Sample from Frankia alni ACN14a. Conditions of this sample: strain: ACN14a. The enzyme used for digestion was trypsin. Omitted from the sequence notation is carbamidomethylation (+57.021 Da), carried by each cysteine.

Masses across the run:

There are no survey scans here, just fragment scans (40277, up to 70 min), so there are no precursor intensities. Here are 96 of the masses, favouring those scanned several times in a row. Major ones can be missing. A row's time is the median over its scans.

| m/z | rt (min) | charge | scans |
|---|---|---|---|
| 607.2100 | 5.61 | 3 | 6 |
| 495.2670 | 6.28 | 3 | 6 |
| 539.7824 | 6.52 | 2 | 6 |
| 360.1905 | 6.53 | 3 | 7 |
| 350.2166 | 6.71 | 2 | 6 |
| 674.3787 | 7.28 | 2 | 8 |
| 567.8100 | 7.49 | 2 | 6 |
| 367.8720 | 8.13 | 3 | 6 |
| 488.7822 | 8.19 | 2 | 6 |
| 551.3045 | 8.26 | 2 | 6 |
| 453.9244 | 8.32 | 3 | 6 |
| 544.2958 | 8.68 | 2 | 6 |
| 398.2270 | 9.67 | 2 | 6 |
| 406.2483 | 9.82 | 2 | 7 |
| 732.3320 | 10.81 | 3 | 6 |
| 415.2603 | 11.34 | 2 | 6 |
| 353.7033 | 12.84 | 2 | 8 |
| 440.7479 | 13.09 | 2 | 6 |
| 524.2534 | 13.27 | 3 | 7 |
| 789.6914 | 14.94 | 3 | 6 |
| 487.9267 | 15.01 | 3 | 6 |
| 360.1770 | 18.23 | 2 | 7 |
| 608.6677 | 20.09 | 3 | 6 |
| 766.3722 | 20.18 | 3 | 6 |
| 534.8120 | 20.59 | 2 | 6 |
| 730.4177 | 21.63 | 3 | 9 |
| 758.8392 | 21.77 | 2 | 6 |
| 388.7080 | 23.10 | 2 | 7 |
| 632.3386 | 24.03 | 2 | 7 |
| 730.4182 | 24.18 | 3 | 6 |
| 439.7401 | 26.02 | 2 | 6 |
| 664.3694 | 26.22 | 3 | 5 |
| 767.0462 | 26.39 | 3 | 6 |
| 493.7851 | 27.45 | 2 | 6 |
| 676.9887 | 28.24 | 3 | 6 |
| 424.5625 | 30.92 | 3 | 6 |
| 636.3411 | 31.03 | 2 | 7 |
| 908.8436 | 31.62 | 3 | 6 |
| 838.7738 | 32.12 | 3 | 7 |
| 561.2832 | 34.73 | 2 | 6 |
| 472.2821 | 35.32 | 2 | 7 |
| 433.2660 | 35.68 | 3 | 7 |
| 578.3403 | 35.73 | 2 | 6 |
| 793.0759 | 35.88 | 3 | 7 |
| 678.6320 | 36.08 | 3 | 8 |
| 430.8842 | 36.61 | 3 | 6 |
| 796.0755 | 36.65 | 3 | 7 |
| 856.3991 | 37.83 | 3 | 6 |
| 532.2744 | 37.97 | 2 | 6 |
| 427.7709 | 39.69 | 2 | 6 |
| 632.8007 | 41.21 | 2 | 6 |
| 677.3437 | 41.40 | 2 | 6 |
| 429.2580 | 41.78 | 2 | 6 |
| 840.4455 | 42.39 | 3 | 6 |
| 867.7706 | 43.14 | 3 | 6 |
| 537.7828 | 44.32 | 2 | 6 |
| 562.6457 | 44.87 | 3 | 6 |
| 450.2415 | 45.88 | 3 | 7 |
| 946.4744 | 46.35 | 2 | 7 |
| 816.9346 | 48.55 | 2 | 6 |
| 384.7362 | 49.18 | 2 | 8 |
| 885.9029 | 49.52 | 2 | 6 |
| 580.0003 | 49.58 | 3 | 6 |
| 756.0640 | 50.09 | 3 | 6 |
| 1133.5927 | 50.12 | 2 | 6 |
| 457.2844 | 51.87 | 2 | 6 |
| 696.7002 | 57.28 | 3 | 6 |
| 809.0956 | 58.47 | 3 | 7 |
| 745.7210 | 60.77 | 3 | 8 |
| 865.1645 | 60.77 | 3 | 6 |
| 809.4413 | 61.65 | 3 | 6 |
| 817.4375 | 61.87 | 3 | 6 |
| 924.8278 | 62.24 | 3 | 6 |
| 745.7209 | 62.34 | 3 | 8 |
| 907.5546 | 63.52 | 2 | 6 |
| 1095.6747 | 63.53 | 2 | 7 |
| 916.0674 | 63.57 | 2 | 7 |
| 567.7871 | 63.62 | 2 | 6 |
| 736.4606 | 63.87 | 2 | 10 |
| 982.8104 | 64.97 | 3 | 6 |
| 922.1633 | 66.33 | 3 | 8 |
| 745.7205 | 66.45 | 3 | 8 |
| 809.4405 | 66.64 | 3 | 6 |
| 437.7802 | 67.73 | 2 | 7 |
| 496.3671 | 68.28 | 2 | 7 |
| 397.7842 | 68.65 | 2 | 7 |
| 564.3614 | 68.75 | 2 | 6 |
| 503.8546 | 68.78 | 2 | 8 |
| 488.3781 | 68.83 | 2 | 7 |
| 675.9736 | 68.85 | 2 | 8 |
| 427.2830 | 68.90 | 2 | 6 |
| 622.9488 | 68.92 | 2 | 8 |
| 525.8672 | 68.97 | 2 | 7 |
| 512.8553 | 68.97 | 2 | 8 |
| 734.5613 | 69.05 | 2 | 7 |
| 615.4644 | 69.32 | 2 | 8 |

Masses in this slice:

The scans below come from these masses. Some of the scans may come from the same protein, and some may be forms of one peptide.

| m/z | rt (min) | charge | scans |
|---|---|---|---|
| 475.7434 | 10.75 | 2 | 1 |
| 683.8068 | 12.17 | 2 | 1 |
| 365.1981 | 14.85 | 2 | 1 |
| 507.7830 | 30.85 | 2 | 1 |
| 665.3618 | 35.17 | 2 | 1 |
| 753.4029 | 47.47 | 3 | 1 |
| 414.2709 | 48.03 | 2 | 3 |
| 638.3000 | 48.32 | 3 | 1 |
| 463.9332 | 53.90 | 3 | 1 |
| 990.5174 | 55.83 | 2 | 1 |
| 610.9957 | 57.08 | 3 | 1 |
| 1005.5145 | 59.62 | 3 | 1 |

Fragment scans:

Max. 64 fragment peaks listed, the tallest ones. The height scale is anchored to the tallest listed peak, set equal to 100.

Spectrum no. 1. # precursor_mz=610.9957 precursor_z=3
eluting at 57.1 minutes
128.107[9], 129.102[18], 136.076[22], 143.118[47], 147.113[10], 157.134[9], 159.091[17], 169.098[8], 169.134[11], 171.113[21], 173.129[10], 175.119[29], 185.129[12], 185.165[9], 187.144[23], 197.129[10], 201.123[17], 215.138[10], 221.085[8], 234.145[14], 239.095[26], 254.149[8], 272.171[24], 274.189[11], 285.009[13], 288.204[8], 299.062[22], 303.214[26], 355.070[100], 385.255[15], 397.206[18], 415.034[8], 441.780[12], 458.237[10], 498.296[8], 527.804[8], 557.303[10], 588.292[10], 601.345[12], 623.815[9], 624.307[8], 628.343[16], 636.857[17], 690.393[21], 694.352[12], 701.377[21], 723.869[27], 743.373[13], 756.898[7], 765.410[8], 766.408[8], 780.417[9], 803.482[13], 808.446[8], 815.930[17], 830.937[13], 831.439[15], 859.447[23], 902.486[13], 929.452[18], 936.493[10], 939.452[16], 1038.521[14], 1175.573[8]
Interpretation: ISTQEAFGDLLRDLPR
Estimated confidence: firm
Fragment annotation:
* 173.129 = a2
* 175.119 = y1
* 201.123 = b2
* 272.171 = y2
* 385.255 = y3
* 441.780 = y7²⁺
* 527.804 = y9²⁺
* 628.343 = y11-NH3²⁺
* 636.857 = y11²⁺
* 701.377 = y12²⁺
* 723.869 = b13²⁺
* 756.898 = y13-NH3²⁺
* 765.410 = y13²⁺
* 815.930 = y14²⁺
* 859.447 = y15²⁺

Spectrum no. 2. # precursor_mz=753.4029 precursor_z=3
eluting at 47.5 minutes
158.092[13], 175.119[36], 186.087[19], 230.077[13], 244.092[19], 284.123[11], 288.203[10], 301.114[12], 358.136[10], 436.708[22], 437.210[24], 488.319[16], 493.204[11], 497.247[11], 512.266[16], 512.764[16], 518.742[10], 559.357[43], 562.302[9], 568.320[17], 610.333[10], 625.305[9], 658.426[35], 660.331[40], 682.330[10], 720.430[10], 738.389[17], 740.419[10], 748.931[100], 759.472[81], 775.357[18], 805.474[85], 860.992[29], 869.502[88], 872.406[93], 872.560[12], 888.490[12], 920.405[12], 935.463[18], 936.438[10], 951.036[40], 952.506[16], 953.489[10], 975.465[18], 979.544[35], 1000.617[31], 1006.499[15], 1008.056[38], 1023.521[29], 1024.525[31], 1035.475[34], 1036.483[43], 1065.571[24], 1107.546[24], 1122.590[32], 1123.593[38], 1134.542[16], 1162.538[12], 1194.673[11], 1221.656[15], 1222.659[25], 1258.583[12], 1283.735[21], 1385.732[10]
Interpretation: GADGGYQLGRPADQITVATVIR
Estimated confidence: firm
Fragment annotation:
* 158.092 = y1-NH3
* 175.119 = y1
* 230.077 = internal DGG
* 244.092 = b3
* 284.123 = internal PAD
* 288.203 = y2
* 301.114 = b4
* 358.136 = b5
* 488.319 = y4
* 559.357 = y5
* 658.426 = y6
* 740.419 = y14-NH3²⁺
* 748.931 = y14²⁺
* 759.472 = y7
* 805.474 = y15²⁺
* 860.992 = y16-NH3²⁺
* 869.502 = y16²⁺
* 872.560 = y8
* 951.036 = y17²⁺
* 975.465 = b10
* 979.544 = y18²⁺
* 1000.617 = y9
* 1008.056 = y19²⁺
* 1065.571 = y20²⁺
* 1258.583 = b13
* 1283.735 = y12
Probable co-eluting peptide: NADLGRLPDAVVYPDGEEAVR (3+, m/z 752.71): b2 186.087, y6 660.331, y7 775.357, y8 872.406, b10 1023.521, y9 1035.475, b11 1122.590, y10 1134.542, b12 1221.656

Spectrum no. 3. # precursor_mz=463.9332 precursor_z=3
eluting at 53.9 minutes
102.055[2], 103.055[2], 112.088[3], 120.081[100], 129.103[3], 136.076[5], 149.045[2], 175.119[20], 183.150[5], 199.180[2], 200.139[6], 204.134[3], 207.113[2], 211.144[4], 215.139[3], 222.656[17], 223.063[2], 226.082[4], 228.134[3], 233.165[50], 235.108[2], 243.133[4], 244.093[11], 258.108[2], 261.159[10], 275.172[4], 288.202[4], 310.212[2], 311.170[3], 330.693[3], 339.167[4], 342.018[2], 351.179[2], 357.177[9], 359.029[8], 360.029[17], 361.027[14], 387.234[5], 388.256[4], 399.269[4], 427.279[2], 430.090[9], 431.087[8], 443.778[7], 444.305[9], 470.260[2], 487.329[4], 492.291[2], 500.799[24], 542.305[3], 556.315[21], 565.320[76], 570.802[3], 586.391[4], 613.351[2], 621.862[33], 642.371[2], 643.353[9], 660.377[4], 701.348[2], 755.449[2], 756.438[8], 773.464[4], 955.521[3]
Interpretation: FLENILTDLRR
Estimated confidence: firm
Fragment annotation:
* 102.055 = imm. E
* 112.088 = imm. R-NH3
* 120.081 = imm. F
* 175.119 = y1
* 200.139 = internal NI-CO
* 215.139 = internal LT
* 222.656 = y3²⁺
* 226.082 = internal EN-H2O
* 228.134 = internal NI
* 233.165 = a2
* 243.133 = internal LE
* 244.093 = internal EN
* 261.159 = b2
* 330.693 = y5²⁺
* 339.167 = internal LEN-H2O
* 357.177 = internal LEN
* 387.234 = y6²⁺
* 427.279 = y3-NH3
* 443.778 = y7²⁺
* 444.305 = y3
* 470.260 = internal LENI
* 492.291 = y8-NH3²⁺
* 500.799 = y8²⁺
* 542.305 = y4-NH3
* 556.315 = y9-H2O²⁺
* 565.320 = y9²⁺
* 613.351 = y10-NH3²⁺
* 621.862 = y10²⁺
* 642.371 = y5-H2O
* 643.353 = y5-NH3
* 660.377 = y5
* 755.449 = y6-H2O
* 756.438 = y6-NH3
* 773.464 = y6

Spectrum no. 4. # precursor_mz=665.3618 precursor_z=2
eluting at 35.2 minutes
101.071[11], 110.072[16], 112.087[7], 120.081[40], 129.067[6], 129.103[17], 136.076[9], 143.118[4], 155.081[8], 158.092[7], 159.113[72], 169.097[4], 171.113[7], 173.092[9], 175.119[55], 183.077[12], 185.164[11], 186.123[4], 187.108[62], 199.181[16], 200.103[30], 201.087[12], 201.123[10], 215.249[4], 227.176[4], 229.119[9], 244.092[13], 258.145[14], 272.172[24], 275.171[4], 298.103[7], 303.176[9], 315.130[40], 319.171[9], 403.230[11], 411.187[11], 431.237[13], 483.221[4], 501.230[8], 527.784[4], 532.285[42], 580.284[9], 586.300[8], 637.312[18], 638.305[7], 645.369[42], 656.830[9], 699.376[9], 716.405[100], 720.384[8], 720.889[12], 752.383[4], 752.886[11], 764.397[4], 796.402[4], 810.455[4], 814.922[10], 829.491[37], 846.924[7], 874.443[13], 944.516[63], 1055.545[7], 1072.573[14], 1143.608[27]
Interpretation: SVAQDIALTQQR
Estimated confidence: firm
Fragment annotation:
* 101.071 = imm. Q
* 112.087 = imm. R-NH3
* 143.118 = internal VA-CO
* 158.092 = y1-NH3
* 159.113 = a2
* 169.097 = b2-H2O
* 171.113 = internal VA
* 175.119 = y1
* 187.108 = b2
* 200.103 = internal AQ
* 201.123 = internal DI-CO
* 229.119 = internal DI
* 244.092 = internal QD
* 258.145 = b3
* 303.176 = y2
* 315.130 = internal AQD
* 431.237 = y3
* 483.221 = b5-H2O
* 501.230 = b5
* 527.784 = y9-H2O²⁺
* 532.285 = y4
* 645.369 = y5
* 699.376 = y6-NH3
* 716.405 = y6
* 829.491 = y7
* 944.516 = y8
* 1055.545 = y9-NH3
* 1072.573 = y9
* 1143.608 = y10

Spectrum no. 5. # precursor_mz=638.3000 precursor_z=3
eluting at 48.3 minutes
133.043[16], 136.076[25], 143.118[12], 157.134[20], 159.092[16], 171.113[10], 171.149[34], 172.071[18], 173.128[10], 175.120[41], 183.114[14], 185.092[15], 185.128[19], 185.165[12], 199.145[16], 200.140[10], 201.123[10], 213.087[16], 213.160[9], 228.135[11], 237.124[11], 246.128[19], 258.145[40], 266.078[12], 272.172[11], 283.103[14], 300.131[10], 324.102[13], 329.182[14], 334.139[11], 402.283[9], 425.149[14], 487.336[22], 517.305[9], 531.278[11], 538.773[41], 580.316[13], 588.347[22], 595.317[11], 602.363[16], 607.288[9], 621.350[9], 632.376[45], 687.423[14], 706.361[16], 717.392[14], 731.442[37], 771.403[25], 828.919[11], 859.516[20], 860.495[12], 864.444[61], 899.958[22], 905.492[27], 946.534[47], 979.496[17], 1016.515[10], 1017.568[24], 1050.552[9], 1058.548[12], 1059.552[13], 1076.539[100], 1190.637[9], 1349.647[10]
Interpretation: NGQTYCLPDFDDLRAK
Estimated confidence: firm
Fragment annotation:
* 133.043 = imm. C(cam)
* 136.076 = imm. Y
* 172.071 = b2
* 200.140 = y2-H2O
* 201.123 = y2-NH3
* 283.103 = b3-NH3
* 300.131 = b3
* 425.149 = internal TYC
* 487.336 = y4
* 538.773 = y9²⁺
* 595.317 = y10²⁺
* 602.363 = y5
* 717.392 = y6
* 864.444 = y7
* 979.496 = y8
* 1076.539 = y9
* 1349.647 = y11

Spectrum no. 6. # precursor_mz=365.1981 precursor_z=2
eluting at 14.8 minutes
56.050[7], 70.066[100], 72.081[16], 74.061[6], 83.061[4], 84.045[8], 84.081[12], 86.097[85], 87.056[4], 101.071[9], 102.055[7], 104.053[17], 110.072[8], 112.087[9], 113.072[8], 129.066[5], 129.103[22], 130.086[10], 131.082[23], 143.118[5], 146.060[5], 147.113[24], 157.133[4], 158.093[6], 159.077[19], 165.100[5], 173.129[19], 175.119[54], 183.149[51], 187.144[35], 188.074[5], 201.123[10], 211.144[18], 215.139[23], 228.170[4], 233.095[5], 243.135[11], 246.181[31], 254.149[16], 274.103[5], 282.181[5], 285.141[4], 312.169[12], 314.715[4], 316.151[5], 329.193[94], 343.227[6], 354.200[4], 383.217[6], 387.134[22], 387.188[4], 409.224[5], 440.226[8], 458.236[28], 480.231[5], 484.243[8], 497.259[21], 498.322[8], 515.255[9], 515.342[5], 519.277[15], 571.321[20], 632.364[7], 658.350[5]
Interpretation: ASLEPGR
Estimated confidence: firm
Fragment annotation:
* 70.066 = imm. P
* 84.045 = imm. E-H2O
* 86.097 = imm. L/I
* 102.055 = imm. E
* 112.087 = imm. R-NH3
* 131.082 = a2
* 158.093 = y1-NH3
* 159.077 = b2
* 173.129 = internal SL-CO
* 175.119 = y1
* 201.123 = internal SL
* 215.139 = internal LE-CO
* 243.135 = internal LE
* 254.149 = b3-H2O
* 312.169 = y3-NH3
* 329.193 = y3
* 440.226 = y4-H2O
* 458.236 = y4
* 571.321 = y5
* 658.350 = y6
Probable co-eluting peptide: PLASDVK (2+, m/z 365.21): y1 147.113, b2 211.144, y2 246.181, b3 282.181, b5 484.243, y5 519.277, y6 632.364

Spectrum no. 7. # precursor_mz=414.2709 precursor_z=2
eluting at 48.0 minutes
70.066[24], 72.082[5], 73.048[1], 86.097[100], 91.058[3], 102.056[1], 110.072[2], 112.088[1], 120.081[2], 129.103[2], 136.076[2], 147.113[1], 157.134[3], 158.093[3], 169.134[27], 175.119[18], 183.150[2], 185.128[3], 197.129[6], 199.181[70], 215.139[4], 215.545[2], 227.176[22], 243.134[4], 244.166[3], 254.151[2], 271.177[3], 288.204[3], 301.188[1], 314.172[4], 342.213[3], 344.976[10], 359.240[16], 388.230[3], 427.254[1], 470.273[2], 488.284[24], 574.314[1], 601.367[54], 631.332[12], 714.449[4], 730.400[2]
Interpretation: LLLEALR
Estimated confidence: firm
Fragment annotation:
* 86.097 = imm. L/I
* 102.056 = imm. E
* 112.088 = imm. R-NH3
* 157.134 = internal AL-CO
* 158.093 = y1-NH3
* 175.119 = y1
* 185.128 = internal AL
* 199.181 = a2
* 215.139 = internal LE-CO
* 227.176 = b2
* 243.134 = internal LE
* 271.177 = y2-NH3
* 288.204 = y2
* 301.188 = y5²⁺
* 314.172 = internal LEA
* 342.213 = y3-NH3
* 359.240 = y3
* 427.254 = internal LLEA
* 470.273 = y4-H2O
* 488.284 = y4
* 601.367 = y5
* 714.449 = y6

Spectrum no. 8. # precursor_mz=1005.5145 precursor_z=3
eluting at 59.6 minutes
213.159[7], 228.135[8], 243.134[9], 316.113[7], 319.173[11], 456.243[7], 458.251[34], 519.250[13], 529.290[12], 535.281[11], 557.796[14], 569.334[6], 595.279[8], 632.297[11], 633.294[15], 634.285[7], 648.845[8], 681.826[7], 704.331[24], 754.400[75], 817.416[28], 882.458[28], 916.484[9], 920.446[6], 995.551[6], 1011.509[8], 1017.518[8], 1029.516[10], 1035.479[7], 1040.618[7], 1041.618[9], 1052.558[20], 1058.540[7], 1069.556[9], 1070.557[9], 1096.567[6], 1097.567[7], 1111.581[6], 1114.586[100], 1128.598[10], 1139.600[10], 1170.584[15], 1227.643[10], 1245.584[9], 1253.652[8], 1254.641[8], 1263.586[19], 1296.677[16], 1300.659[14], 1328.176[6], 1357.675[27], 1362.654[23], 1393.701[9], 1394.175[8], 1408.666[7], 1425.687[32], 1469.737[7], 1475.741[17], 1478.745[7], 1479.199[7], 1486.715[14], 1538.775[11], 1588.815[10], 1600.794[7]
Interpretation: none found
Part of the spectrum fits: EAHLGSPIDDLDVILGDNSGIQPQAPWR (3+, m/z 1005.17): y3 458.251, y4 529.290, y6 754.400, y7 882.458, b9 920.446, b10 1035.479, y9 1052.558, y10 1139.600, b12 1263.586, b13 1362.654, y13 1425.687, b14 1475.741, y14 1538.775, b15 1588.815

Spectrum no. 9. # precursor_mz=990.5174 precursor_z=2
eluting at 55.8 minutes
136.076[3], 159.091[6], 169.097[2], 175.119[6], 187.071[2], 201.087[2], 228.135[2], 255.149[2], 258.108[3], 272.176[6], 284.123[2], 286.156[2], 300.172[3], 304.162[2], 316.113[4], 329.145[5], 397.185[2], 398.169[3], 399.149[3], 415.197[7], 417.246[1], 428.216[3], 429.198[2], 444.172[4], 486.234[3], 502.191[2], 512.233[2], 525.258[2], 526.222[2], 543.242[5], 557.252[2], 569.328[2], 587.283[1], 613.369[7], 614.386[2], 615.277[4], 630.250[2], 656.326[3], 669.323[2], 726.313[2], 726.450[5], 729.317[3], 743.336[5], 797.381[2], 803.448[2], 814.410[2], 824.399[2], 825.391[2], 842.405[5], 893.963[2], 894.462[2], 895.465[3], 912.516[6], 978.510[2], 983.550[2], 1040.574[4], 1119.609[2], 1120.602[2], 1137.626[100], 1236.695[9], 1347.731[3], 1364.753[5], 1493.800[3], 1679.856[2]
Interpretation: no reliable match

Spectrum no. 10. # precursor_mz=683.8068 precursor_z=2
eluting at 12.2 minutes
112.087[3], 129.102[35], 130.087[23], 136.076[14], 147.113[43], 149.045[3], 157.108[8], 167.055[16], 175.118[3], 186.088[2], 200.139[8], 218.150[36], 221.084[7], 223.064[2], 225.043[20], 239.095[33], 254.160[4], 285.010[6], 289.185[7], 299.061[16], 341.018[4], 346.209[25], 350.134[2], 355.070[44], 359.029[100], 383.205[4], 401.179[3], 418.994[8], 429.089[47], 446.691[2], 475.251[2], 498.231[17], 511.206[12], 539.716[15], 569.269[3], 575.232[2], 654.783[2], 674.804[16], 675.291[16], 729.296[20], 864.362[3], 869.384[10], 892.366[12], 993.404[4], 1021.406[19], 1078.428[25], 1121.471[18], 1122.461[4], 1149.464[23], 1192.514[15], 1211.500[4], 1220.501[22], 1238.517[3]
Interpretation: RPEDACYEGAAK
Estimated confidence: firm
Fragment annotation:
* 112.087 = imm. R-NH3
* 129.102 = y1-H2O
* 130.087 = y1-NH3
* 136.076 = imm. Y
* 147.113 = y1
* 200.139 = y2-H2O
* 218.150 = y2
* 254.160 = b2
* 289.185 = y3
* 346.209 = y4
* 350.134 = internal YEG
* 383.205 = b3
* 475.251 = y5
* 498.231 = b4
* 511.206 = b8²⁺
* 539.716 = b9²⁺
* 569.269 = b5
* 575.232 = b10²⁺
* 674.804 = precursor-H2O²⁺
* 675.291 = precursor-NH3²⁺
* 729.296 = b6
* 864.362 = a7
* 869.384 = y8
* 892.366 = b7
* 993.404 = a8
* 1021.406 = b8
* 1078.428 = b9
* 1121.471 = a10
* 1149.464 = b10
* 1192.514 = a11
* 1220.501 = b11

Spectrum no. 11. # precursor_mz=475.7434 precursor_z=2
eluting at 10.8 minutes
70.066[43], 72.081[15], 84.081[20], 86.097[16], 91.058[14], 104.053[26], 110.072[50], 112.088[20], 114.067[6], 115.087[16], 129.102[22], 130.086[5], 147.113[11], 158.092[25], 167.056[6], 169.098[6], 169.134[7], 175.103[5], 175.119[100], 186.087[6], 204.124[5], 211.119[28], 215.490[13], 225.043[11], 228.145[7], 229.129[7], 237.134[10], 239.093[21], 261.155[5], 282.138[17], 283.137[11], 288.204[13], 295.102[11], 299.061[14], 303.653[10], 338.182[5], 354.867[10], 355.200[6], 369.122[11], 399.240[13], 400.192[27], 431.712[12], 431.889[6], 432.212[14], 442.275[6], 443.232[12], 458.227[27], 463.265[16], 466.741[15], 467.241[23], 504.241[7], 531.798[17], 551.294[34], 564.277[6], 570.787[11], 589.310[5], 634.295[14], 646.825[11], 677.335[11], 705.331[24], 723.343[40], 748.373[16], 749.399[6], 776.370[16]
Interpretation: ARGDSFAAR
Estimated confidence: firm
Fragment annotation:
* 112.088 = imm. R-NH3
* 158.092 = y1-NH3
* 175.119 = y1
* 211.119 = b2-NH3
* 228.145 = b2
* 229.129 = y2-NH3
* 400.192 = b4
* 431.712 = y8-NH3²⁺
* 466.741 = precursor-H2O²⁺
* 551.294 = y5
* 634.295 = b6
* 677.335 = a7
* 705.331 = b7
* 723.343 = y7
* 748.373 = a8
* 776.370 = b8

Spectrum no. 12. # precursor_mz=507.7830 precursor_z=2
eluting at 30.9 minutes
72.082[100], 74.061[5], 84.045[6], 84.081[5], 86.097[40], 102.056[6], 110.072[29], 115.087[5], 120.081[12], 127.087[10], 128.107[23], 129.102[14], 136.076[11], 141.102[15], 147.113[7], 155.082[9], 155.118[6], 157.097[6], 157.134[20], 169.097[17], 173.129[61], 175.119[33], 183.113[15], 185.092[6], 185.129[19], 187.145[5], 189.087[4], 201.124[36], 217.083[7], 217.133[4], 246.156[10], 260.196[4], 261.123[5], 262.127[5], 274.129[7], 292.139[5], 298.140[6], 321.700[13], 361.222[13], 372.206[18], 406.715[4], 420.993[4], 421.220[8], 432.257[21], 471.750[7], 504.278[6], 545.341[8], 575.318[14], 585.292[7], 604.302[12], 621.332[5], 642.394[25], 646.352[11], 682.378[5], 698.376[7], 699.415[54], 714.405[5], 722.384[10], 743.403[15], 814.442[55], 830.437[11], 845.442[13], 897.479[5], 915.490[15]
Interpretation: VTDGPLASVR
Estimated confidence: firm
Fragment annotation:
* 72.082 = imm. V
* 74.061 = imm. T
* 86.097 = imm. L/I
* 127.087 = internal GP-CO
* 155.082 = internal GP
* 157.134 = internal LA-CO
* 173.129 = a2
* 175.119 = y1
* 183.113 = b2-H2O
* 185.129 = internal LA
* 189.087 = internal TD-CO
* 201.124 = b2
* 217.083 = internal TD
* 298.140 = b3-H2O
* 321.700 = y6²⁺
* 361.222 = y3
* 432.257 = y4
* 545.341 = y5
* 642.394 = y6
* 699.415 = y7
* 814.442 = y8
* 897.479 = y9-H2O
* 915.490 = y9

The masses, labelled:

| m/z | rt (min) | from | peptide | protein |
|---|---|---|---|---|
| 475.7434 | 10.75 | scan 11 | ARGDSFAAR | PPM-type phosphatase domain-containing protein (Q0RPN4) |
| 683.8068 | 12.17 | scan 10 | RPEDACYEGAAK | RRF2 family protein (Q0RDR7) |
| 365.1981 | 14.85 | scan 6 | ASLEPGR | PPM-type phosphatase domain-containing protein (Q0RPN4) |
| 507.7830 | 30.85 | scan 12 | VTDGPLASVR | RRF2 family protein (Q0RDR7) |
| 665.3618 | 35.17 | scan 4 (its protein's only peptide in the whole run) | SVAQDIALTQQR | DUF305 domain-containing protein (Q0RCA7) (rests on one peptide) |
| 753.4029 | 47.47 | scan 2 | GADGGYQLGRPADQITVATVIR | RRF2 family protein (Q0RDR7) |
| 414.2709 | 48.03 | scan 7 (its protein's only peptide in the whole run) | LLLEALR | egtD (rests on one peptide) |
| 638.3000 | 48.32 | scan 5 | NGQTYCLPDFDDLRAK | PPM-type phosphatase domain-containing protein (Q0RPN4) |
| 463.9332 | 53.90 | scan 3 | FLENILTDLRR | RRF2 family protein (Q0RDR7) |
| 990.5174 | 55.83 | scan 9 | unlabelled | - |
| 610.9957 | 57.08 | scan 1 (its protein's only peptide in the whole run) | ISTQEAFGDLLRDLPR | Pyruvate dehydrogenase (Q0RH70) (rests on one peptide) |
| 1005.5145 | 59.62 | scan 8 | unlabelled | - |

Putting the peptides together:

- Scans 2, 3, 10 and 12: 4 peptides of RRF2 family protein (FRAAL5767, Q0RDR7). These scans cover residues 24-34, 43-74 and 77-88 of its 135 residues.
- Scans 5, 6 and 11: 3 peptides of PPM-type phosphatase domain-containing protein (FRAAL1846, Q0RPN4). These scans cover residues 145-160, 526-534 and 646-652 of its 753 residues.